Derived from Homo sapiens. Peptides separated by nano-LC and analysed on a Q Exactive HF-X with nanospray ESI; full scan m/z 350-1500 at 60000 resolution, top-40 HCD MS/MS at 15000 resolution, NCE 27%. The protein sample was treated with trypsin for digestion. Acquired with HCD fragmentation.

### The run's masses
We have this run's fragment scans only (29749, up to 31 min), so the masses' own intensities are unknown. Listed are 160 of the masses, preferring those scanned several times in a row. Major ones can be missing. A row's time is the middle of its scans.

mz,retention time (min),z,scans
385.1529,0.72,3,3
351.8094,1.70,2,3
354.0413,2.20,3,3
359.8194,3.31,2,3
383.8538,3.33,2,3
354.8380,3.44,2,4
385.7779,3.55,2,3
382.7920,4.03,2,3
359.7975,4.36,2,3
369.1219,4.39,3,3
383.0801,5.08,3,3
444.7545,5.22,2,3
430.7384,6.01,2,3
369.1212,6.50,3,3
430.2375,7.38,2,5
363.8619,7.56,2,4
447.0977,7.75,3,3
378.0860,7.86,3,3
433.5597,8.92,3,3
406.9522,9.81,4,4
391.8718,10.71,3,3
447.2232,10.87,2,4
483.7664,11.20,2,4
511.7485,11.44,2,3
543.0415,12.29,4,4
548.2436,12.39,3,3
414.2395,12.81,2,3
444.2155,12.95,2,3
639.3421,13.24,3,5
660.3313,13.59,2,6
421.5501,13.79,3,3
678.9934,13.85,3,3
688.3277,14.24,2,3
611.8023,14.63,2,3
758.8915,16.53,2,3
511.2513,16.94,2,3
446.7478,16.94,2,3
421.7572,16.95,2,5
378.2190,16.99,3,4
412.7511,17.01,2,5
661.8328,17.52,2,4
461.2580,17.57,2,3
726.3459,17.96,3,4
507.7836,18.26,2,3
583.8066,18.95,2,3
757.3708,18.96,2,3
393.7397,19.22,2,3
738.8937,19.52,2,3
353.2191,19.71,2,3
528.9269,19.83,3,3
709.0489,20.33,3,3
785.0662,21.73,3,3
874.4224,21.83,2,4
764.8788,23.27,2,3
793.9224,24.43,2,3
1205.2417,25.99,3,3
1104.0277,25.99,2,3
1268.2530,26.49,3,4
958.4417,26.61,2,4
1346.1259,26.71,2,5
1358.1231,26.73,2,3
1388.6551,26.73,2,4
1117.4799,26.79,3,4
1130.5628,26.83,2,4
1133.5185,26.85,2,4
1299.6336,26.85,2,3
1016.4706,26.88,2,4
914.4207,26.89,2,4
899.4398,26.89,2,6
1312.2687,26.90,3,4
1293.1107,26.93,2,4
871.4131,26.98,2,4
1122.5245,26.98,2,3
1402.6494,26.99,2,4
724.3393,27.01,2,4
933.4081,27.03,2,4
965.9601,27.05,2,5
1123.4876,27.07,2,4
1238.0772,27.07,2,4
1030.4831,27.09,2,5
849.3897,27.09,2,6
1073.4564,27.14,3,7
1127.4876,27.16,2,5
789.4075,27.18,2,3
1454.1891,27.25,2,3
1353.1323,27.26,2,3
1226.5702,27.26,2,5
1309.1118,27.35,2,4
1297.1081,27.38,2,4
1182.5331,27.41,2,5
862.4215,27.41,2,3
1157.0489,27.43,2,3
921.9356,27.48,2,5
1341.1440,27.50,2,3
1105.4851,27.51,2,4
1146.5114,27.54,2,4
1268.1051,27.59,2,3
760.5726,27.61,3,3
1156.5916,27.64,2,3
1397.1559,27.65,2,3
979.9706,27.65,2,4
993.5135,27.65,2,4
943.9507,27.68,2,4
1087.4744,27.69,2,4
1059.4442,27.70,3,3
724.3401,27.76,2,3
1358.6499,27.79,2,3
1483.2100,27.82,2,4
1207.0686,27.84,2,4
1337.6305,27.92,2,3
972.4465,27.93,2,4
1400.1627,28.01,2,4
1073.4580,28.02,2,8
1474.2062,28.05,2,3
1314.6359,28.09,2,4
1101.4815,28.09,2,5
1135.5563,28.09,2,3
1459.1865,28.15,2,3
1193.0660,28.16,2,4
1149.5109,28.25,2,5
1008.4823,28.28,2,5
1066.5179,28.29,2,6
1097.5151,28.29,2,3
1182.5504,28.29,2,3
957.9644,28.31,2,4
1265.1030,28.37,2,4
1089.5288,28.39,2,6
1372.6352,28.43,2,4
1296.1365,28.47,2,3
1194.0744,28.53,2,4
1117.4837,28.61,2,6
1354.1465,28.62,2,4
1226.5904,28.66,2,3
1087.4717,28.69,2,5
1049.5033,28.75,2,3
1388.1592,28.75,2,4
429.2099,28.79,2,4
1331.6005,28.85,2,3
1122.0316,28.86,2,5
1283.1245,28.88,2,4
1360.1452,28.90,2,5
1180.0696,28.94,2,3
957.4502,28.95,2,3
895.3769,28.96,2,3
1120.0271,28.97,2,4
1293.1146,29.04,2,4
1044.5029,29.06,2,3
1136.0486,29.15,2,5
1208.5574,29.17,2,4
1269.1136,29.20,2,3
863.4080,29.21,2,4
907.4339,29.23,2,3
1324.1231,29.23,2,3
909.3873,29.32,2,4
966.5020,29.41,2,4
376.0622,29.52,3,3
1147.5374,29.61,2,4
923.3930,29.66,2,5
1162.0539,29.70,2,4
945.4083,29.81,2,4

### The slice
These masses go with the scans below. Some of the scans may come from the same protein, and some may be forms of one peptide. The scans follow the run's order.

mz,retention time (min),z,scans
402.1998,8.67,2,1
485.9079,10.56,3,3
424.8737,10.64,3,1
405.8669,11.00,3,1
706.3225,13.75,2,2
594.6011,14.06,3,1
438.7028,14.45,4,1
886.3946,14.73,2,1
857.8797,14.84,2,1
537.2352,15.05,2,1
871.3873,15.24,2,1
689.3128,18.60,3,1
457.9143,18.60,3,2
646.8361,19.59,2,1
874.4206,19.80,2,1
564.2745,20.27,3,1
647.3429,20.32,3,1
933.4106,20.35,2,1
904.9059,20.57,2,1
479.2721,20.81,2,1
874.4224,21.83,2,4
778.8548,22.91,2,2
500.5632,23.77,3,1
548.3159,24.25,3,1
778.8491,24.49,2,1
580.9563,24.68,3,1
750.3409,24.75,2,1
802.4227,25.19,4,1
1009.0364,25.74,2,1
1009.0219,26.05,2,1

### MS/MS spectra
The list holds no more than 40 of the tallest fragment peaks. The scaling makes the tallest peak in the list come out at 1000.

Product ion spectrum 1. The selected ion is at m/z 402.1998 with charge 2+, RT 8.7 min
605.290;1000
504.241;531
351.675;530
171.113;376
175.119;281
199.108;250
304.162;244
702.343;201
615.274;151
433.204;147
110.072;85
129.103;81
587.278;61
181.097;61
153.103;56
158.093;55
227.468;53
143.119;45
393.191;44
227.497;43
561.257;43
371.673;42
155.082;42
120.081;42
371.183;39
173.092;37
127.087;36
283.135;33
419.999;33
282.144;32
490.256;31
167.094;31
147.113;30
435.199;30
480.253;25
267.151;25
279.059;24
Ion assignments: y1 +R at 175.119, y2 +E at 304.162, y3 +E at 433.204, y4 +A at 504.241, y5 +T at 605.290, y6 +P at 702.343, y6^2 at 351.675, b2 +TP at 199.108, y1-NH3 at 158.093, y5-H2O at 587.278, b2-H2O at 181.097, b3-H2O at 282.144, a2 at 171.113, parent-H2O^2 at 393.191, internal-TA-H2O at 155.082, internal-TA at 173.092
Interpretation: TPTAEER
Estimated confidence: 99%

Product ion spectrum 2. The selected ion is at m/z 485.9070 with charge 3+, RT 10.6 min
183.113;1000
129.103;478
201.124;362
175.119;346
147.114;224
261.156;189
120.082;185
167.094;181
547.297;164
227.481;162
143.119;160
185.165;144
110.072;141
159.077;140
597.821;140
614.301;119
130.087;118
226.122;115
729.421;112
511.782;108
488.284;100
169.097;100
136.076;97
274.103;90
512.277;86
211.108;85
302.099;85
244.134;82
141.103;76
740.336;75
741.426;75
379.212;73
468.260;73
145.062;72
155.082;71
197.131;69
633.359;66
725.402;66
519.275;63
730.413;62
Ion assignments: y1 +K at 147.114, y8^2 at 511.782, y9^2 +A at 547.297, y1-H2O at 129.103, y1-NH3 at 130.087, F immonium at 120.082
Interpretation: SC[Carbamidomethyl]DALLFM[Oxidation]LNQK
Estimated confidence: 60%
Close rivals: DADRMHVRDNVK (confidence 15%)
The evidence is split between these peptides.

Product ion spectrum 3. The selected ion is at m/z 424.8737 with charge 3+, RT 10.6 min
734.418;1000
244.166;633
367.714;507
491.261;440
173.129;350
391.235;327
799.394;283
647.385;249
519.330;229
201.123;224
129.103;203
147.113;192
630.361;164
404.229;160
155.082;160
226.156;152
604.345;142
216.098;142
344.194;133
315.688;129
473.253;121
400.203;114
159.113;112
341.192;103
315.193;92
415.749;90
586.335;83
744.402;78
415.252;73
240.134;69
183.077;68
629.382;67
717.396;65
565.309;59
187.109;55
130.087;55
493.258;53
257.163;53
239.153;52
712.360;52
Ion assignments: y1 +K at 147.113, y2 +H[Carbamidomethyl] at 341.192, y5 +EEL at 712.360, y6 +S at 799.394, y6^2 at 400.203, y8^2 +SV at 493.258, y1-H2O at 129.103, y1-NH3 at 130.087, y4-H2O at 565.309, b2-H2O at 183.077
Interpretation: EASSVSEELH[Carbamidomethyl]K
Estimated confidence: 40%

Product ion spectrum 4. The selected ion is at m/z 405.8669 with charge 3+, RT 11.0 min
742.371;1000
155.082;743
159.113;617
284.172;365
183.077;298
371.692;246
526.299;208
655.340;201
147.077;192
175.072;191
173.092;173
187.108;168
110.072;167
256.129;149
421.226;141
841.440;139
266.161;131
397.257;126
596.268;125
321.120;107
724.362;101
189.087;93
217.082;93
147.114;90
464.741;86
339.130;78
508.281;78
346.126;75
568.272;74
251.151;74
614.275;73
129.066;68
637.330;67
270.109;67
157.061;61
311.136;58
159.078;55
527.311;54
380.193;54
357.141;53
Ion assignments: y1 +K at 147.114, y2 +H at 284.172, y3 +L at 397.257, y4 +E at 526.299, y5 +E at 655.340, y6 +S at 742.371, y6^2 at 371.692, y7 +V at 841.440, y7^2 at 421.226, y8^2 +S at 464.741, y2-H2O at 266.161, y4-H2O at 508.281, y5-H2O at 637.330, y6-H2O at 724.362, b2-H2O at 183.077, b3-H2O at 270.109, b4-H2O at 357.141, a2 at 173.092, internal-SS-CO at 147.077, internal-SS-H2O at 157.061, internal-AS at 159.078, internal-SV-CO at 159.113, internal-SS at 175.072, internal-SV at 187.108, internal-SE-CO at 189.087, internal-SE at 217.082, internal-LH at 251.151, internal-SEE at 346.126, internal-ELH at 380.193, H immonium at 110.072
Interpretation: EASSVSEELHK
Estimated confidence: 99%

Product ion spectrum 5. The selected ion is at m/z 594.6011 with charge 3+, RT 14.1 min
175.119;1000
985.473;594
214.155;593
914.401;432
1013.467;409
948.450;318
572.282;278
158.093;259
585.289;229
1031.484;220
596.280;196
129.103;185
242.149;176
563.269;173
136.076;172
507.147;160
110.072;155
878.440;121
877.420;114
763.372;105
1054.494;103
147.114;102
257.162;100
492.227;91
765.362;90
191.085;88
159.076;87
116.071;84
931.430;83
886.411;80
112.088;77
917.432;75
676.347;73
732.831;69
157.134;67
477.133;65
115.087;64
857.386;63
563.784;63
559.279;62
Ion assignments: y1 +R at 175.119, y7 at 917.432, y8 +H at 1054.494, y9^2 +H at 596.280, y11^2 +SW at 732.831, y1-NH3 at 158.093, a2 at 191.085, H immonium at 110.072, R-NH3 immonium at 112.088
Interpretation: M[Oxidation]AVSWHHDENLVD[Carbamidomethyl]R
Estimated confidence: 15%
Close rivals: M[Oxidation]AVSWHHD[Carbamidomethyl]ENLVDR (confidence 15%); M[Oxidation]AVSWHHDE[Carbamidomethyl]NLVDR (confidence 10%)
Too few site-determining ions to place the modification firmly.

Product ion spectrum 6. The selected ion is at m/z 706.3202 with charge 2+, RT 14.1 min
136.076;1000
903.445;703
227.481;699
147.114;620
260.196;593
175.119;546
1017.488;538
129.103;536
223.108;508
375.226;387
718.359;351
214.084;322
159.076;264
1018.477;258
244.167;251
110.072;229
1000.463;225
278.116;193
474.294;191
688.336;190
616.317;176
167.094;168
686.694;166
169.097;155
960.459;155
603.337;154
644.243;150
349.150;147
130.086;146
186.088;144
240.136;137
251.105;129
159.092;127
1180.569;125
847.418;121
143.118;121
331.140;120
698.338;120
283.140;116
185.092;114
Ion assignments: y1 +K at 147.114, y2 +I at 260.196, y3 +D at 375.226, y4 +V at 474.294, y5 +E at 603.337, y6 +D at 718.359, y8 +GQ at 903.445, y9 +N at 1017.488, y10 +Y at 1180.569, y1-H2O at 129.103, y1-NH3 at 130.086, y9-NH3 at 1000.463, b3-H2O at 214.084, internal-GQ at 186.088, internal-SY-CO at 223.108, internal-SY at 251.105, internal-YN at 278.116, Y immonium at 136.076
Interpretation: GSSYNGQDEVDIK
Estimated confidence: 99%

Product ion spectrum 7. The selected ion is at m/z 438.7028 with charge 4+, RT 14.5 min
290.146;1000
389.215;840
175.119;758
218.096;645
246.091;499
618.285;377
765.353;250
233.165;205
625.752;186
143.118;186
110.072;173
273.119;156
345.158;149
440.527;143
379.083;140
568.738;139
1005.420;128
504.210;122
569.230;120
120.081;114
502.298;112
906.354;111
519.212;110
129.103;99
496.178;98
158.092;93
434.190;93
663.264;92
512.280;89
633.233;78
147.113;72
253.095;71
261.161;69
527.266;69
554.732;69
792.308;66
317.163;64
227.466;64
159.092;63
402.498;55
Ion assignments: y1 +R at 175.119, y2 +D at 290.146, y3 +V at 389.215, y4 +L at 502.298, b2 +[Carbamyl]-MA at 246.091, b3 +V at 345.158, b8^2 at 504.210, b9^2 +E at 568.738, b10^2 +N at 625.752, y1-NH3 at 158.092, y2-NH3 at 273.119, a2 at 218.096, a3 at 317.163, internal-HD at 253.095, internal-HDEN at 496.178, H immonium at 110.072, W immonium at 159.092
Interpretation: [Carbamyl]-MAVSWHHDENLVDR
Estimated confidence: 85%

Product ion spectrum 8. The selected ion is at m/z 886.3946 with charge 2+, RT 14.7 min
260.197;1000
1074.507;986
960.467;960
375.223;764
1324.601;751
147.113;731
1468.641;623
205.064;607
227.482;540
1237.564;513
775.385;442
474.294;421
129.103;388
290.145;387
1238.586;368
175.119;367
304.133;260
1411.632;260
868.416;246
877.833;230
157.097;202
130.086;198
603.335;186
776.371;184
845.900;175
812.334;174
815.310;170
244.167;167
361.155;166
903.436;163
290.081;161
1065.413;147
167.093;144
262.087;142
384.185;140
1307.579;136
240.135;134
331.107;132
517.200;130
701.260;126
Relative to scan 6, the neutral mass is about 360.15 Da heavier. Shared peaks include scan 6's y1, y2, y3, y4 and y5.
Ion assignments: y1 +K at 147.113, y2 +I at 260.197, y3 +D at 375.223, y4 +V at 474.294, y5 +E at 603.335, y6 +D[Carbamidomethyl] at 775.385, y7 +Q at 903.436, y8 +G at 960.467, y9 +N at 1074.507, y10 +Y at 1237.564, y11 +S at 1324.601, y12 +S at 1411.632, y13 +G at 1468.641, b2 +VG at 157.097, b3 +M[Oxidation] at 304.133, b4 +G at 361.155, b8 at 812.334, y1-NH3 at 130.086, y11-NH3 at 1307.579, b3-CH4SO at 240.135, a2 at 129.103, internal-GM[Oxidation] at 205.064, internal-GM[Oxidation]G at 262.087
Interpretation: VGM[Oxidation]GSSYNGQD[Carbamidomethyl]EVDIK
Estimated confidence: 70%

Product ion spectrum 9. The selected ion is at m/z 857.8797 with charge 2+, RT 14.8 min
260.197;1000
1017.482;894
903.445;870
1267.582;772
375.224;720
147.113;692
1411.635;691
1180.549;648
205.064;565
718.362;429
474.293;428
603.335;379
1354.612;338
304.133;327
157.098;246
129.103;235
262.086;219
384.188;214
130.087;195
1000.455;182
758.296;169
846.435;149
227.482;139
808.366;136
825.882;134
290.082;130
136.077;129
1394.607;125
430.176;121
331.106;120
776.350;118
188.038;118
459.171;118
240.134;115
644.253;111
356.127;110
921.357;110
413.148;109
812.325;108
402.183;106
Against scan 6, the neutral mass is about 303.12 Da heavier. The peaks in common include scan 6's y2, y3, y4, y5, y6, y8, y9 and y10.
Ion assignments: y1 +K at 147.113, y2 +I at 260.197, y3 +D at 375.224, y4 +V at 474.293, y5 +E at 603.335, y6 +D at 718.362, y8 +GQ at 903.445, y9 +N at 1017.482, y10 +Y at 1180.549, y11 +S at 1267.582, y12 +S at 1354.612, y13 +G at 1411.635, b2 +VG at 157.098, b3 +M[Oxidation] at 304.133, b8 at 812.325, y1-NH3 at 130.087, y9-NH3 at 1000.455, y13-NH3 at 1394.607, b3-CH4SO at 240.134, b5-CH4SO at 384.188, b5-H2O at 430.176, a2 at 129.103, parent-CH4SO^2 at 825.882, internal-GM[Oxidation] at 205.064, internal-GM[Oxidation]G at 262.086, internal-DEVD at 459.171, Y immonium at 136.077
Interpretation: VGM[Oxidation]GSSYNGQDEVDIK
Estimated confidence: 99%

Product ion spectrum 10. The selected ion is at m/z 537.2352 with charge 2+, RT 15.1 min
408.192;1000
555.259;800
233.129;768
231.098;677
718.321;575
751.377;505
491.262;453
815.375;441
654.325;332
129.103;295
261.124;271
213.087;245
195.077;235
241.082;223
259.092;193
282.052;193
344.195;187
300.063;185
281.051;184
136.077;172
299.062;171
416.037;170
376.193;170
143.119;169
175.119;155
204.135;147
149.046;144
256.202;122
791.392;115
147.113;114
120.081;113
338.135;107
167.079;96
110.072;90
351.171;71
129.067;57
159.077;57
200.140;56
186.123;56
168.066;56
Ion assignments: y1 +K at 147.113, y2 +G at 204.135, y3 +M[Oxidation] at 351.171, y4 +G at 408.192, y5 +F at 555.259, y6 +Y at 718.321, y7 +P at 815.375, b2 +EE at 259.092, y1-H2O at 129.103, y2-H2O at 186.123, y4-CH4SO at 344.195, y5-CH4SO at 491.262, y6-CH4SO at 654.325, y7-CH4SO at 751.377, b2-H2O at 241.082, b3-H2O at 338.135, a2 at 231.098, internal-PY-CO at 233.129, internal-PY at 261.124, F immonium at 120.081, Y immonium at 136.077
Interpretation: EEPYFGM[Oxidation]GK
Estimated confidence: 99%

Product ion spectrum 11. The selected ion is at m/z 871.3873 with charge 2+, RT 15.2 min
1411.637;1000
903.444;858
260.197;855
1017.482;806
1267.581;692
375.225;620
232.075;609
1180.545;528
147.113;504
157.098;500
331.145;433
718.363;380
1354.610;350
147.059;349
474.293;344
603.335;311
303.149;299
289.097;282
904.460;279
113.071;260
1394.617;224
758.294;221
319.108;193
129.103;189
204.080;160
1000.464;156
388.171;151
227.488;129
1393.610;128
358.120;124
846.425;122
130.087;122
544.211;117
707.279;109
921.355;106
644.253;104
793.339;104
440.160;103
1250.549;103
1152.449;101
Ion assignments: no assignments
Interpretation: unidentified

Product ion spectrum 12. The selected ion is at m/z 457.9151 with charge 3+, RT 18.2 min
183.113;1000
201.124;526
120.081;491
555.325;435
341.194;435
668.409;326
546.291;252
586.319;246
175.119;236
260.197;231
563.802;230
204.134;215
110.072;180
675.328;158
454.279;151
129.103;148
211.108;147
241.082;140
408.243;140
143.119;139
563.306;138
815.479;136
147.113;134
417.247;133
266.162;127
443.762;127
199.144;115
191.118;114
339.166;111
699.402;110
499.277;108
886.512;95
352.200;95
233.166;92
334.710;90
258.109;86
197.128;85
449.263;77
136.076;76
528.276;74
Ion assignments: y1 +K at 147.113, y2 +H[Carbamidomethyl] at 341.194, y3 +L at 454.279, y4 +T at 555.325, y5 +L at 668.409, y5^2 at 334.710, y6 +F at 815.479, y6^2 at 408.243, y7 +A at 886.512, y7^2 at 443.762, y1-H2O at 129.103, y8-H2O^2 at 499.277, y9-H2O^2 at 563.306, y9-NH3^2 at 563.802, b2-H2O at 211.108, b3-H2O at 339.166, a2 at 201.124, internal-QE at 258.109, H immonium at 110.072, F immonium at 120.081
Interpretation: EVQEAFLTLH[Carbamidomethyl]K
Estimated confidence: 75%

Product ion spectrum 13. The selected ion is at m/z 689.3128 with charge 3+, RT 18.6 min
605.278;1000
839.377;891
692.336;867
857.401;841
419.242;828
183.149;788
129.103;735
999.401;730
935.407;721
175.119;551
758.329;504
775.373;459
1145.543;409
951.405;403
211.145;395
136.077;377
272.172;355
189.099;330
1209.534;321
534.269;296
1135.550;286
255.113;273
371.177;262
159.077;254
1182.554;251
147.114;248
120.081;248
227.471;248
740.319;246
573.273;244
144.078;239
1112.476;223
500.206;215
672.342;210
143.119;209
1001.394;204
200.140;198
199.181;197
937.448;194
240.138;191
Ion assignments: y1 +R at 175.119, y2 +P at 272.172, y3 +F at 419.242, y4 +D at 534.269, y6 +SA at 692.336, y7 +M[Oxidation] at 839.377, y8 +C[Carbamidomethyl] at 999.401, y8^2 at 500.206, y9 +L at 1112.476, y10 +P at 1209.534, y10^2 at 605.278, b7 at 758.329, b8 +V at 857.401, y7-CH4SO at 775.373, y8-CH4SO at 935.407, y10-CH4SO at 1145.543, y10-CH4SO^2 at 573.273, b2-H2O at 240.138, b7-H2O at 740.319, internal-SA at 159.077, internal-PL-CO at 183.149, internal-KA at 200.140, internal-PL at 211.145, internal-PLC[Carbamidomethyl] at 371.177, F immonium at 120.081
Interpretation: EKANEDAVPLC[Carbamidomethyl]M[Oxidation]SADFPR
Estimated confidence: 99%

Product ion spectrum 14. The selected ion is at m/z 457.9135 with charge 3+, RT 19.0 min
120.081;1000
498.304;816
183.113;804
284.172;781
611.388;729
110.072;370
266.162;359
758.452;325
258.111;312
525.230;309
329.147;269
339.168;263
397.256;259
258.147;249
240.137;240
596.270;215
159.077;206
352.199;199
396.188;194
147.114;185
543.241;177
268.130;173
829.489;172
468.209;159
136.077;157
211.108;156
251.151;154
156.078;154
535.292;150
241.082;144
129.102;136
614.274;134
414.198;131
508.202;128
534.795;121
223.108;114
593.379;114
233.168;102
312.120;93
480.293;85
Ion assignments: y1 +K at 147.114, y2 +H at 284.172, y3 +L at 397.256, y4 +T at 498.304, y5 +L at 611.388, y6 +F at 758.452, y7 +A at 829.489, b3 +[Carbamidomethyl]-EVQ at 414.198, b4 +E at 543.241, b5 +A at 614.274, y1-H2O at 129.102, y2-H2O at 266.162, y4-H2O at 480.293, y5-H2O at 593.379, y9-H2O^2 at 534.795, y9-NH3^2 at 535.292, b2-H2O at 268.130, b3-H2O at 396.188, b4-H2O at 525.230, b5-H2O at 596.270, a1 at 159.077, a2 at 258.147, internal-LH at 251.151, internal-QE at 258.111, internal-QEA at 329.147, internal-TLH at 352.199, H immonium at 110.072, F immonium at 120.081
Interpretation: [Carbamidomethyl]-EVQEAFLTLHK
Estimated confidence: 40%
Close rivals: E[Carbamidomethyl]VQEAFLTLHK (confidence 25%); EVQE[Carbamidomethyl]AFLTLHK (confidence 5%)
Too few site-determining ions to place the modification firmly.

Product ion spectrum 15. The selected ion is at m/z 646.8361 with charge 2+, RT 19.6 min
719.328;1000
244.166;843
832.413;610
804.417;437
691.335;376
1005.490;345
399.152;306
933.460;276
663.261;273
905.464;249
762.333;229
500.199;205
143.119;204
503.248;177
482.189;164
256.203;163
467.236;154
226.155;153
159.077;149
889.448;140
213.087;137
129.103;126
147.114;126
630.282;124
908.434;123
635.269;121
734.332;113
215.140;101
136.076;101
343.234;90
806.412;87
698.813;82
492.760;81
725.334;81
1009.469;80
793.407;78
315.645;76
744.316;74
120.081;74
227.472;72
Ion assignments: y1 +K at 147.114, y6 at 725.334, y9 +IGN at 1009.469, y1-H2O at 129.103, a1 at 143.119, a2 at 256.203, Y immonium at 136.076
Interpretation: [Carbamidomethyl]-ILIGNPGC[Carbamidomethyl]TYK
Estimated confidence: 40%

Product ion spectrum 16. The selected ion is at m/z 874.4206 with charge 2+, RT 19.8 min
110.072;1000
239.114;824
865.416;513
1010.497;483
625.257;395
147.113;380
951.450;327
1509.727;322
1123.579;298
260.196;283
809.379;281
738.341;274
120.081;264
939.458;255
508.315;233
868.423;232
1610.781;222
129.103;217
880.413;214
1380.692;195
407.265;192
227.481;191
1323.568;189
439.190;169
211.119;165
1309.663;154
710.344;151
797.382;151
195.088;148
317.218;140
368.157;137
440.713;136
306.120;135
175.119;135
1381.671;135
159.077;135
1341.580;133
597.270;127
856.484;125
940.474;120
Ion assignments: y1 +K at 147.113, y2 +L at 260.196, y3 +F at 407.265, y4 +T at 508.315, y6 +C[Carbamidomethyl]E at 797.382, y7 +A at 868.423, y8 +A at 939.458, y9 +A at 1010.497, y10 +I at 1123.579, y11 +E[Carbamidomethyl] at 1309.663, y12 +A at 1380.692, y13 +E at 1509.727, y14 +T at 1610.781, b2 +HT at 239.114, b3 +E at 368.157, b4 +A at 439.190, b5 +E[Carbamidomethyl] at 625.257, b6 +I at 738.341, b7 +A at 809.379, b8 +A at 880.413, b8^2 at 440.713, b9 +A at 951.450, b12 +C[Carbamidomethyl]ET at 1341.580, y1-H2O at 129.103, b12-H2O at 1323.568, a2 at 211.119, a6 at 710.344, parent-H2O^2 at 865.416, H immonium at 110.072, F immonium at 120.081
Interpretation: HTEAE[Carbamidomethyl]IAAAC[Carbamidomethyl]ETFLK
Estimated confidence: 90%

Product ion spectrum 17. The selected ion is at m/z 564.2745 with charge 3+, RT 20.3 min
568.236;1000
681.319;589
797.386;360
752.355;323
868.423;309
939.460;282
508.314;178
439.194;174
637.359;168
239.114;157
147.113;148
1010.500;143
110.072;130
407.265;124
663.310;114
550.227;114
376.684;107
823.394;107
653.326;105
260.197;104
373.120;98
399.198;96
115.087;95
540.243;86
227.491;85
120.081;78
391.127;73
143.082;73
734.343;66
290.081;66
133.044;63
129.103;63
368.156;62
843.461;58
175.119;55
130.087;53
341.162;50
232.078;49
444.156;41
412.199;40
Compared with scan 16, the neutral mass is about 57.02 Da lighter. The peaks in common include that scan's y1, y2, y3, y4, y6, y7, y8 and y9. Shifted by that mass, divided by the ion's charge: scan 16's b5 to 568.236, b6 to 681.319, b7 to 752.355, b8 to 823.394, b8^2 to 412.199.
Ion assignments: y1 +K at 147.113, y2 +L at 260.197, y3 +F at 407.265, y4 +T at 508.314, y5 +E at 637.359, y6 +C[Carbamidomethyl] at 797.386, y6^2 at 399.198, y7 +A at 868.423, y8 +A at 939.460, y9 +A at 1010.500, b2 +HT at 239.114, b3 +E at 368.156, b4 +A at 439.194, b5 +E at 568.236, b6 +I at 681.319, b6^2 at 341.162, b7 +A at 752.355, b7^2 at 376.684, b8 +A at 823.394, b8^2 at 412.199, y1-H2O at 129.103, y1-NH3 at 130.087, y12-H2O^2 at 653.326, b5-H2O at 550.227, b6-H2O at 663.310, b7-H2O at 734.343, a5 at 540.243, internal-AA-CO at 115.087, internal-AA at 143.082, internal-C[Carbamidomethyl]E at 290.081, internal-C[Carbamidomethyl]ET-H2O at 373.120, internal-C[Carbamidomethyl]ET at 391.127, H immonium at 110.072, F immonium at 120.081, C(cam) immonium at 133.044
Interpretation: HTEAEIAAAC[Carbamidomethyl]ETFLK
Estimated confidence: 99%

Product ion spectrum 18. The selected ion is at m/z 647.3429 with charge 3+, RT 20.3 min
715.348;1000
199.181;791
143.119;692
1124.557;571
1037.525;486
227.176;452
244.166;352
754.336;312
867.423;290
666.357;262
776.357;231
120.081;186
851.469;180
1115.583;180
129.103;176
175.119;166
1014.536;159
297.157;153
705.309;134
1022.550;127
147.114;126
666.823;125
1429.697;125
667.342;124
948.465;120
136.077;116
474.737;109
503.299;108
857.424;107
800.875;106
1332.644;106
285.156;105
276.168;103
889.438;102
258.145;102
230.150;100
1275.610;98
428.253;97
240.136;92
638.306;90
Ion assignments: y1 +R at 175.119, y2 +T at 276.168, y4 +LN at 503.299, y5 +Y at 666.357, y6 +K[Carbamidomethyl] at 851.469, y7 +Y at 1014.536, y8 +T at 1115.583, y9 +C[Carbamidomethyl] at 1275.610, y9^2 at 638.306, y10 +G at 1332.644, y10^2 at 666.823, y11 +P at 1429.697, y11^2 at 715.348, y13^2 +GN at 800.875, y14^2 +I at 857.424, b2 +IL at 227.176, a2 at 199.181, internal-IGN at 285.156, Y immonium at 136.077
Interpretation: ILIGNPGC[Carbamidomethyl]TYK[Carbamidomethyl]YLNTR
Estimated confidence: 90%

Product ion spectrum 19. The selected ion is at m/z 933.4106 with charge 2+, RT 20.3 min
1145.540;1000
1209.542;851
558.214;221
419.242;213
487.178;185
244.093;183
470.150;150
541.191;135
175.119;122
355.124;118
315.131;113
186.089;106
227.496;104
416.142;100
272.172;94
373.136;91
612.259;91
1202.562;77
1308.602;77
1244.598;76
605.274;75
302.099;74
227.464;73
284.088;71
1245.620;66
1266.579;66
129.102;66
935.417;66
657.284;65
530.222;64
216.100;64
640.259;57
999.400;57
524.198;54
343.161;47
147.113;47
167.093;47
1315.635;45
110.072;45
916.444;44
Relative to scan 13, the neutral mass is about 200.11 Da lighter. Recurring here: scan 13's y1, y2, y3, y8, y10 and y10^2. Shifted by that mass: that scan's b7 to 558.214 (b5 here), b8 to 657.284 (b6 here).
Ion assignments: y1 +R at 175.119, y2 +P at 272.172, y3 +F at 419.242, y8 at 999.400, y10 +PL at 1209.542, y10^2 at 605.274, y11 +V at 1308.602, b2 +AN at 186.089, b3 +E at 315.131, b4 +D[Carbamidomethyl] at 487.178, b5 +A at 558.214, b6 +V at 657.284, y10-CH4SO at 1145.540, b4-NH3 at 470.150, b5-NH3 at 541.191, b6-NH3 at 640.259, a5 at 530.222, internal-NE-CO at 216.100, internal-NE at 244.093, internal-ED[Carbamidomethyl]-H2O at 284.088, internal-ED[Carbamidomethyl] at 302.099, internal-D[Carbamidomethyl]AV at 343.161, internal-ED[Carbamidomethyl]A-H2O at 355.124, internal-ED[Carbamidomethyl]A at 373.136, internal-NED[Carbamidomethyl] at 416.142
Interpretation: ANED[Carbamidomethyl]AVPLC[Carbamidomethyl]M[Oxidation]SADFPR
Estimated confidence: 70%
Close rivals: ANE[Carbamidomethyl]DAVPLC[Carbamidomethyl]M[Oxidation]SADFPR (confidence 5%)
Too few site-determining ions to place the modification firmly.

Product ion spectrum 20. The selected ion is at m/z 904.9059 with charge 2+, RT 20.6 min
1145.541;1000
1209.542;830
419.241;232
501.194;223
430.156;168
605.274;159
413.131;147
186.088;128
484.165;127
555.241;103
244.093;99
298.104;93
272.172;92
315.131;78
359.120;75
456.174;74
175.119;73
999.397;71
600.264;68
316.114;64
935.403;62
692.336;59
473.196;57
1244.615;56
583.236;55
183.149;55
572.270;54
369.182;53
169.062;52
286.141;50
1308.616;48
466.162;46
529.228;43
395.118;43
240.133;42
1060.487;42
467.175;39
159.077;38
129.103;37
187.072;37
Against scan 13, the neutral mass is about 257.12 Da lighter. Recurring here: that scan's y1, y2, y3, y6, y8, y10 and y10^2.
Ion assignments: y1 +R at 175.119, y2 +P at 272.172, y3 +F at 419.241, y6 +SAD at 692.336, y8 +C[Carbamidomethyl]M[Oxidation] at 999.397, y10 +PL at 1209.542, y10^2 at 605.274, y11 +V at 1308.616, b2 +AN at 186.088, b3 +E at 315.131, b4 +D at 430.156, b5 +A at 501.194, b6 +V at 600.264, y8-CH4SO at 935.403, y10-CH4SO at 1145.541, y11-CH4SO at 1244.615, b2-NH3 at 169.062, b3-NH3 at 298.104, b4-NH3 at 413.131, b5-NH3 at 484.165, b6-NH3 at 583.236, a6 at 572.270, internal-SA at 159.077, internal-DA at 187.072, internal-NE at 244.093, internal-DAV at 286.141, internal-EDA at 316.114, internal-NED at 359.120
Interpretation: ANEDAVPLC[Carbamidomethyl]M[Oxidation]SADFPR
Estimated confidence: 98%

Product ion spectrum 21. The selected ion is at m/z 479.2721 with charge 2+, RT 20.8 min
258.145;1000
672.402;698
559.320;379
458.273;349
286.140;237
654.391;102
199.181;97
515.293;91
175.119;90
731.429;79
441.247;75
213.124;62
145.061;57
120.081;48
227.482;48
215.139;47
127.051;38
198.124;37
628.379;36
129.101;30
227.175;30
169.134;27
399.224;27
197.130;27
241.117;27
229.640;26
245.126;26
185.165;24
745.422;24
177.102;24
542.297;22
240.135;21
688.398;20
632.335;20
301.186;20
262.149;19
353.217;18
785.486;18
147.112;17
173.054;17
Ion assignments: y1 +R at 175.119, y2 +S at 262.149, y4 +PV at 458.273, y4^2 at 229.640, y5 +T at 559.320, y6 +L at 672.402, y7 +L at 785.486, b2 +D[Carbamidomethyl]L at 286.140, b3 +L at 399.224, y2-NH3 at 245.126, y4-NH3 at 441.247, y5-NH3 at 542.297, y6-H2O at 654.391, a1 at 145.061, a2 at 258.145, internal-PV-CO at 169.134, internal-PV at 197.130, internal-LL-CO at 199.181, internal-LT at 215.139, internal-LL at 227.175
Interpretation: D[Carbamidomethyl]LLTPVSR
Estimated confidence: 45%
Close rivals: [Carbamidomethyl]-DLLTPVSR (confidence 45%)
Too few site-determining ions to place the modification firmly.

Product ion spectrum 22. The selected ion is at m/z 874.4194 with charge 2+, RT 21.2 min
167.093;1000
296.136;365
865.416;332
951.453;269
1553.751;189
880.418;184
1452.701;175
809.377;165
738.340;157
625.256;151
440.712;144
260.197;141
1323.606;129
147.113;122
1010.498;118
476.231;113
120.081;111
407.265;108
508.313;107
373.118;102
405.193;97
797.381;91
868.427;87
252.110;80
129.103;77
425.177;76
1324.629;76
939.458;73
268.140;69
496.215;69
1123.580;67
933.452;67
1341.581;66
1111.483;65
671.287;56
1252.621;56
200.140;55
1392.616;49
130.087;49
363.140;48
The same precursor as scan 16. A modification may sit on another residue here, which would move the fragments between the two sites. Recurring here: that scan's y2, y3, y4, y6, y7, y8, y9 and y10.
Ion assignments: y1 +K at 147.113, y2 +L at 260.197, y3 +F at 407.265, y4 +T at 508.313, y6 +C[Carbamidomethyl]E at 797.381, y7 +A at 868.427, y8 +A at 939.458, y9 +A at 1010.498, y10 +I at 1123.580, y11 +E at 1252.621, y13 +EA at 1452.701, y14 +T at 1553.751, b2 +H[Carbamidomethyl]T at 296.136, b3 +E at 425.177, b4 +A at 496.215, b5 +E at 625.256, b6 +I at 738.340, b7 +A at 809.377, b7^2 at 405.193, b8 +A at 880.418, b8^2 at 440.712, b9 +A at 951.453, b9^2 at 476.231, b10 +C[Carbamidomethyl] at 1111.483, b12 +ET at 1341.581, b12^2 at 671.287, y1-H2O at 129.103, y1-NH3 at 130.087, b9-H2O at 933.452, a1 at 167.093, a2 at 268.140, parent-H2O^2 at 865.416, F immonium at 120.081
Interpretation: H[Carbamidomethyl]TEAEIAAAC[Carbamidomethyl]ETFLK
Estimated confidence: 85%

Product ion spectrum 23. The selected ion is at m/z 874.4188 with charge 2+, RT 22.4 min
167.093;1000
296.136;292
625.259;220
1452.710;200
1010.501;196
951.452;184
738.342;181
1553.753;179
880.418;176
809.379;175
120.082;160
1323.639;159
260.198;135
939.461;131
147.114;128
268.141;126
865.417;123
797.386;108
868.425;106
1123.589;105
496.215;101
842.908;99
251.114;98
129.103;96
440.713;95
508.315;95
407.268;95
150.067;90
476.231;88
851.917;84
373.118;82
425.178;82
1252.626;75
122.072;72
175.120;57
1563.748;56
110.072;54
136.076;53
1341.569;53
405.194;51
Same precursor as scan 22. The peaks in common include that scan's y6, y7, y8, y9, y10, y11, y13 and y14.
Ion assignments: y1 +K at 147.114, y2 +L at 260.198, y3 +F at 407.268, y4 +T at 508.315, y6 +C[Carbamidomethyl]E at 797.386, y7 +A at 868.425, y8 +A at 939.461, y9 +A at 1010.501, y10 +I at 1123.589, y11 +E at 1252.626, y13 +EA at 1452.710, y14 +T at 1553.753, b2 +H[Carbamidomethyl]T at 296.136, b3 +E at 425.178, b4 +A at 496.215, b5 +E at 625.259, b6 +I at 738.342, b7 +A at 809.379, b7^2 at 405.194, b8 +A at 880.418, b8^2 at 440.713, b9 +A at 951.452, b9^2 at 476.231, b12 +C[Carbamidomethyl]ET at 1341.569, y1-H2O at 129.103, a1 at 167.093, a2 at 268.141, parent-H2O^2 at 865.417, H immonium at 110.072, F immonium at 120.082
Interpretation: H[Carbamidomethyl]TEAEIAAAC[Carbamidomethyl]ETFLK
Estimated confidence: 75%
Close rivals: [Carbamidomethyl]-HTEAEIAAAC[Carbamidomethyl]ETFLK (confidence 10%)
Too few site-determining ions to place the modification firmly.

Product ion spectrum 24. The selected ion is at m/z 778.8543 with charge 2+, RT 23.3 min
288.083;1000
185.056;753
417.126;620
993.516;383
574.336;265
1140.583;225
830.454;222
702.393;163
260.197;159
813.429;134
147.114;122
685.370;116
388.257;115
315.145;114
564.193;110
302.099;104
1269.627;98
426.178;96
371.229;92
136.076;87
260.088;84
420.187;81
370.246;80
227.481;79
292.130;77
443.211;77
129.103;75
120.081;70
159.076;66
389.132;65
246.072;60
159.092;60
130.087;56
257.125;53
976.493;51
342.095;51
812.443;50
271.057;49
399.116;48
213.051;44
Ion assignments: y1 +K at 147.114, y2 +L at 260.197, y3 +Q at 388.257, y4 +W at 574.336, y5 +Q at 702.393, y6 +Q at 830.454, y7 +Y at 993.516, y8 +F at 1140.583, y9 +E at 1269.627, b2 +[Carbamidomethyl]-DD at 288.083, b3 +E at 417.126, b4 +F at 564.193, y1-H2O at 129.103, y1-NH3 at 130.087, y3-H2O at 370.246, y3-NH3 at 371.229, y5-NH3 at 685.370, y6-NH3 at 813.429, y7-NH3 at 976.493, b3-H2O at 399.116, a2 at 260.088, a3 at 389.132, internal-QQ at 257.125, internal-YQ at 292.130, internal-QW at 315.145, internal-YQQ at 420.187, F immonium at 120.081, Y immonium at 136.076, W immonium at 159.092
Interpretation: [Carbamidomethyl]-DDEFYQQWQLK
Estimated confidence: 35%
Close rivals: DD[Carbamidomethyl]EFYQQWQLK (confidence 20%); D[Carbamidomethyl]DEFYQQWQLK (confidence 20%)
Too few site-determining ions to place the modification firmly.

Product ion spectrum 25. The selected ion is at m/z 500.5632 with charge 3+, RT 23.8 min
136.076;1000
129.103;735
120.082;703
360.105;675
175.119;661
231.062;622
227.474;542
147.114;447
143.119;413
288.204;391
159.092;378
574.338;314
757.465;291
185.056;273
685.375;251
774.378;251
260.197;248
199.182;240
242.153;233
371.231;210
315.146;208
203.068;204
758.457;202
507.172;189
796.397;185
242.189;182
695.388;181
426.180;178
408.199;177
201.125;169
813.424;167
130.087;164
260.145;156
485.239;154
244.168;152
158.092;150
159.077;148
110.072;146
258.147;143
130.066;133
Ion assignments: y1 +K at 147.114, y2 +L at 260.197, y4 +WQ at 574.338, b2 +DD at 231.062, b3 +E at 360.105, b4 +F at 507.172, y1-H2O at 129.103, y1-NH3 at 130.087, y2-H2O at 242.189, y3-NH3 at 371.231, y5-NH3 at 685.375, y6-NH3 at 813.424, a2 at 203.068, internal-QL at 242.153, internal-QW at 315.146, F immonium at 120.082, Y immonium at 136.076, W immonium at 159.092
Interpretation: DDEFYQQWQLK
Estimated confidence: 99%

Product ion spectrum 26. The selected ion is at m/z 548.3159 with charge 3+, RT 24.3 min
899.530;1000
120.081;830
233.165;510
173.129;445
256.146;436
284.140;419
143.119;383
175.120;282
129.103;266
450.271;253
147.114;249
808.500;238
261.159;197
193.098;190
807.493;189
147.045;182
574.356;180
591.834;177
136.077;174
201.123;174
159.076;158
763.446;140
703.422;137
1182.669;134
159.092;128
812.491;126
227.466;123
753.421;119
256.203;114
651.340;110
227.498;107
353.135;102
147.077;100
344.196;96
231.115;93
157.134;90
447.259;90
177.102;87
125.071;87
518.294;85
Ion assignments: y1 +K at 147.114, y5 at 518.294, y6 +K[Carbamidomethyl] at 703.422, y8 +PV at 899.530, y8^2 at 450.271, b2 +LF at 261.159, b10 at 1182.669, b10^2 at 591.834, y1-H2O at 129.103, b3-H2O at 344.196, a2 at 233.165, internal-TV-CO at 173.129, internal-TV at 201.123, internal-PW-CO at 256.146, internal-PW at 284.140, F immonium at 120.081, W immonium at 159.092
Interpretation: LFTVPWPVK[Carbamidomethyl]GSNIK
Estimated confidence: 40%

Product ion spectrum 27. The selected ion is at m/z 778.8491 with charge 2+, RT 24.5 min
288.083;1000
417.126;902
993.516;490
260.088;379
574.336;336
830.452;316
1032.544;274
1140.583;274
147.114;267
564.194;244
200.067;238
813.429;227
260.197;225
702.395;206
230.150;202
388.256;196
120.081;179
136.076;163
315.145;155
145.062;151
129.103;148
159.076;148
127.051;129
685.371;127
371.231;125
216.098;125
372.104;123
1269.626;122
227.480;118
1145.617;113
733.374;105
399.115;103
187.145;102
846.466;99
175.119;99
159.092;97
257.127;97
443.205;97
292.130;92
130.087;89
Ion assignments: y1 +K at 147.114, y2 +L at 260.197, y3 +Q at 388.256, y4 +W at 574.336, y5 +Q at 702.395, y6 +Q at 830.452, y7 +Y at 993.516, y8 +F at 1140.583, y9 +E at 1269.626, b2 +[Carbamidomethyl]-DD at 288.083, b3 +E at 417.126, b4 +F at 564.194, y1-H2O at 129.103, y1-NH3 at 130.087, y3-NH3 at 371.231, y5-NH3 at 685.371, y6-NH3 at 813.429, b3-H2O at 399.115, a1 at 145.062, a2 at 260.088, internal-QQ at 257.127, internal-YQ at 292.130, internal-QW at 315.145, internal-QQW at 443.205, F immonium at 120.081, Y immonium at 136.076, W immonium at 159.092
Interpretation: [Carbamidomethyl]-DDEFYQQWQLK
Estimated confidence: 45%
Close rivals: DD[Carbamidomethyl]EFYQQWQLK (confidence 15%); D[Carbamidomethyl]DEFYQQWQLK (confidence 15%)
Too few site-determining ions to place the modification firmly.

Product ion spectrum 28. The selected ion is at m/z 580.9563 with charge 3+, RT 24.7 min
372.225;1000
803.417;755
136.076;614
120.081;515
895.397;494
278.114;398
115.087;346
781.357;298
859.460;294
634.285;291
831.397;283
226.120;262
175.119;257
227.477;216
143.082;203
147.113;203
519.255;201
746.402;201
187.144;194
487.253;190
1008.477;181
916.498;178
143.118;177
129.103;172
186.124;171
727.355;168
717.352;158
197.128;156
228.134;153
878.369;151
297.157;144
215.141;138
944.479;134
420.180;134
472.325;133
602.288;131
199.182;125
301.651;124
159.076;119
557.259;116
Ion assignments: y1 +K at 147.113, y3 +PQ at 372.225, y4 +D at 487.253, y5 +M[Oxidation] at 634.285, y6 +F at 781.357, y7 +N at 895.397, y8 +L at 1008.477, b2 +AA at 143.082, b4 +YN at 420.180, b5 +V at 519.255, y1-H2O at 129.103, y6-CH4SO at 717.352, y7-CH4SO at 831.397, y7-NH3 at 878.369, y8-CH4SO at 944.479, b6-H2O at 602.288, a2 at 115.087, internal-TL-CO at 187.144, internal-TL-H2O at 197.128, internal-TL at 215.141, internal-PQ at 226.120, internal-LN at 228.134, internal-YN at 278.114, F immonium at 120.081, Y immonium at 136.076
Interpretation: AAYNVTLLNFM[Oxidation]DPQK
Estimated confidence: 99%

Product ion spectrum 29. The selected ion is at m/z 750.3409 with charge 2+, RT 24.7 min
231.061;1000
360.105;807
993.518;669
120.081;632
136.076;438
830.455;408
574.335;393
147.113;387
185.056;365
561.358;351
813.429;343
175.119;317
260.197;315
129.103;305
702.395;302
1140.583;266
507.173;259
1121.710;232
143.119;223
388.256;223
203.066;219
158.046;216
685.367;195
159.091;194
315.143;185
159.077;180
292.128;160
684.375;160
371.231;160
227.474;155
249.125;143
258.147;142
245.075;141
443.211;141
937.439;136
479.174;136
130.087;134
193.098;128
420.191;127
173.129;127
The same neutral mass as scan 25, at another charge. The peaks in common include that scan's b2, b3, b4, y1, y2 and y4.
Ion assignments: y1 +K at 147.113, y2 +L at 260.197, y3 +Q at 388.256, y4 +W at 574.335, y5 +Q at 702.395, y6 +Q at 830.455, y7 +Y at 993.518, y8 +F at 1140.583, b2 +DD at 231.061, b3 +E at 360.105, b4 +F at 507.173, y1-H2O at 129.103, y1-NH3 at 130.087, y3-NH3 at 371.231, y5-NH3 at 685.367, y6-NH3 at 813.429, a2 at 203.066, internal-DE at 245.075, internal-YQ at 292.128, internal-QW at 315.143, internal-YQQ at 420.191, F immonium at 120.081, Y immonium at 136.076, W immonium at 159.091
Interpretation: DDEFYQQWQLK
Estimated confidence: 99%

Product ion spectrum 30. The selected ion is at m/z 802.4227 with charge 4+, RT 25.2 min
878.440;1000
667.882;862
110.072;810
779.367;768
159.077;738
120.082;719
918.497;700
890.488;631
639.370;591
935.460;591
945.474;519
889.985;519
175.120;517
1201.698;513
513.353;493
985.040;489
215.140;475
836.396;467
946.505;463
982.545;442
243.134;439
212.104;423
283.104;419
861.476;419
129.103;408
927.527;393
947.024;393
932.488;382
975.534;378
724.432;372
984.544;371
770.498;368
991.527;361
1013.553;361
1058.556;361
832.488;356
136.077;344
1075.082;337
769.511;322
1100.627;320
Ion assignments: y1 +R at 175.120, y4 +KPL at 513.353, y11^2 at 667.882, y12^2 +L at 724.432, y15^2 +DC[Carbamidomethyl]I at 918.497, y18^2 +EAL at 1075.082, b10 at 945.474, b11 +L at 1058.556
Interpretation: KDGNASGTTLLEALDC[Carbamidomethyl]ILPPTRPTD[Carbamidomethyl]KPLR
Estimated confidence: 25%
Close rivals: KDGNASGTTLLEALD[Carbamidomethyl]C[Carbamidomethyl]ILPPTRPTDKPLR (confidence 5%)
Too few site-determining ions to place the modification firmly.

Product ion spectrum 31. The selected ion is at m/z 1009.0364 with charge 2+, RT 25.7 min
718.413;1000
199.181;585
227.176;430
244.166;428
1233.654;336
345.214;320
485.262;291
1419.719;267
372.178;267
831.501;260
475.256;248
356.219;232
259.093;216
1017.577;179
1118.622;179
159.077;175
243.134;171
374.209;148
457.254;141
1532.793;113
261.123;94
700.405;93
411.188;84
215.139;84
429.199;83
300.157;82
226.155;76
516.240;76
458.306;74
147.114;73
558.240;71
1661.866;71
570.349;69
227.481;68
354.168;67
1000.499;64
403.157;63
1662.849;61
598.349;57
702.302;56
Ion assignments: y1 +K at 147.114, y2 +P at 244.166, y3 +T at 345.214, y4 +L at 458.306, y6 +PY at 718.413, y7 +L at 831.501, y8 +W at 1017.577, y9 +T at 1118.622, y10 +D at 1233.654, y11 +E[Carbamidomethyl] at 1419.719, y12 +L at 1532.793, y13 +E at 1661.866, b2 +LL at 227.176, b3 +E at 356.219, b4 +E at 485.262, b5 +L at 598.349, b8 +E[Carbamidomethyl]DT at 1000.499, y2-H2O at 226.155, y6-H2O at 700.405, a2 at 199.181, a5 at 570.349, internal-LT at 215.139, internal-LE at 243.134, internal-EE at 259.093, internal-PY at 261.123, internal-LE[Carbamidomethyl] at 300.157, internal-LEE-H2O at 354.168, internal-LEE at 372.178, internal-LPY at 374.209, internal-ELE[Carbamidomethyl]-H2O at 411.188, internal-ELE[Carbamidomethyl] at 429.199, internal-PYLT at 475.256, internal-EELE[Carbamidomethyl] at 558.240
Interpretation: LLEELE[Carbamidomethyl]DTWLPYLTPK
Estimated confidence: 90%

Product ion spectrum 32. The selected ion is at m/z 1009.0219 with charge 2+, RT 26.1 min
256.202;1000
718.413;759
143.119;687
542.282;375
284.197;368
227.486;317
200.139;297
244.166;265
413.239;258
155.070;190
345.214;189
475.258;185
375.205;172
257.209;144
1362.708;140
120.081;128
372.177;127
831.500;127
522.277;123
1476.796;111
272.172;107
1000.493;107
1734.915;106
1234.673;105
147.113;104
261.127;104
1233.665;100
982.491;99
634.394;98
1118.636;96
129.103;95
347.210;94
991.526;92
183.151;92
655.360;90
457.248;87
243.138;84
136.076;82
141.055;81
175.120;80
Same precursor as scan 31 and at about the same time. A modification may sit on another residue here, which would move the fragments between the two sites. Recurring here: scan 31's b8, y1, y2, y3, y6, y7, y9 and y10.
Ion assignments: y1 +K at 147.113, y2 +P at 244.166, y3 +T at 345.214, y6 +PYL at 718.413, y7 +L at 831.500, y9 +TW at 1118.636, y10 +D at 1233.665, y11 +E at 1362.708, b2 +[Carbamidomethyl]-LL at 284.197, b3 +E at 413.239, b4 +E at 542.282, b5 +L at 655.360, b8 +EDT at 1000.493, y1-H2O at 129.103, b8-H2O at 982.491, a1 at 143.119, a2 at 256.202, internal-LEE at 372.177, internal-PYLT at 475.258, Y immonium at 136.076, y10 iso1 at 1234.673
Interpretation: [Carbamidomethyl]-LLEELEDTWLPYLTPK
Estimated confidence: 70%

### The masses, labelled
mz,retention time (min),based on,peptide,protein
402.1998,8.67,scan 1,TPTAEER,FTO
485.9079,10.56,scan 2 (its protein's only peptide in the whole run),SC[Carbamidomethyl]DALLFM[Oxidation]LNQK (uncertain),"PLVAP, if the peptide is right (rests on one peptide)"
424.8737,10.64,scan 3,EASSVSEELH[Carbamidomethyl]K (only a guess),"FTO, if the peptide is right"
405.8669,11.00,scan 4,EASSVSEELHK,FTO
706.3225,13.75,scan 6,GSSYNGQDEVDIK,FTO
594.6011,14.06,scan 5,M[Oxidation]AVSWHHDENLVD[Carbamidomethyl]R (only a guess),"FTO, if the peptide is right"
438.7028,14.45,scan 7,[Carbamyl]-MAVSWHHDENLVDR,FTO
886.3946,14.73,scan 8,VGM[Oxidation]GSSYNGQD[Carbamidomethyl]EVDIK (uncertain),"FTO, if the peptide is right"
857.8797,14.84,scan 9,VGM[Oxidation]GSSYNGQDEVDIK,FTO
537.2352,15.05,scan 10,EEPYFGM[Oxidation]GK,FTO
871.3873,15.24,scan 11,unknown,-
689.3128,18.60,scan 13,EKANEDAVPLC[Carbamidomethyl]M[Oxidation]SADFPR,FTO
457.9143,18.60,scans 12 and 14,EVQEAFLTLH[Carbamidomethyl]K (uncertain),"FTO, if the peptide is right"
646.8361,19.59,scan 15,[Carbamidomethyl]-ILIGNPGC[Carbamidomethyl]TYK (only a guess),"FTO, if the peptide is right"
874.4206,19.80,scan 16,HTEAE[Carbamidomethyl]IAAAC[Carbamidomethyl]ETFLK,FTO
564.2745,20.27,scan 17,HTEAEIAAAC[Carbamidomethyl]ETFLK,FTO
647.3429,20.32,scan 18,ILIGNPGC[Carbamidomethyl]TYK[Carbamidomethyl]YLNTR,FTO
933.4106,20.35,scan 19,ANED[Carbamidomethyl]AVPLC[Carbamidomethyl]M[Oxidation]SADFPR (uncertain),"FTO, if the peptide is right"
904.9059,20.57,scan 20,ANEDAVPLC[Carbamidomethyl]M[Oxidation]SADFPR,FTO
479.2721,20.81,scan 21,D[Carbamidomethyl]LLTPVSR (site uncertain),FTO
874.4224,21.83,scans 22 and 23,H[Carbamidomethyl]TEAEIAAAC[Carbamidomethyl]ETFLK,FTO
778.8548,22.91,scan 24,[Carbamidomethyl]-DDEFYQQWQLK (only a guess),"FTO, if the peptide is right"
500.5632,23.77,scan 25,DDEFYQQWQLK,FTO
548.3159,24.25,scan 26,LFTVPWPVK[Carbamidomethyl]GSNIK (only a guess),"FTO, if the peptide is right"
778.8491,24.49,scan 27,[Carbamidomethyl]-DDEFYQQWQLK (only a guess),"FTO, if the peptide is right"
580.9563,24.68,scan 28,AAYNVTLLNFM[Oxidation]DPQK,FTO
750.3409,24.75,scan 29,DDEFYQQWQLK,FTO
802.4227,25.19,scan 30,KDGNASGTTLLEALDC[Carbamidomethyl]ILPPTRPTD[Carbamidomethyl]KPLR (only a guess),"EEF1A1 (or a close relative), if the peptide is right"
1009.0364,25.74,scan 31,LLEELE[Carbamidomethyl]DTWLPYLTPK,FTO
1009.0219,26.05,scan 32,[Carbamidomethyl]-LLEELEDTWLPYLTPK (uncertain),"FTO, if the peptide is right"

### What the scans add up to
- Scans 1, 4, 6, 7, 9, 10, 13, 16, 17, 18, 20, 21, 22, 23, 25, 28, 29 and 31: 14 peptides of Alpha-ketoglutarate-dependent dioxygenase FTO (FTO, Q9C0B1). These scans cover residues 4-10, 19-45, 53-63, 89-112, 127-141, 161-194, 197-211 and 217-239 of its 505 residues. Scans 3, 5, 8, 12, 14, 15, 19, 24, 26, 27 and 32 may belong here too.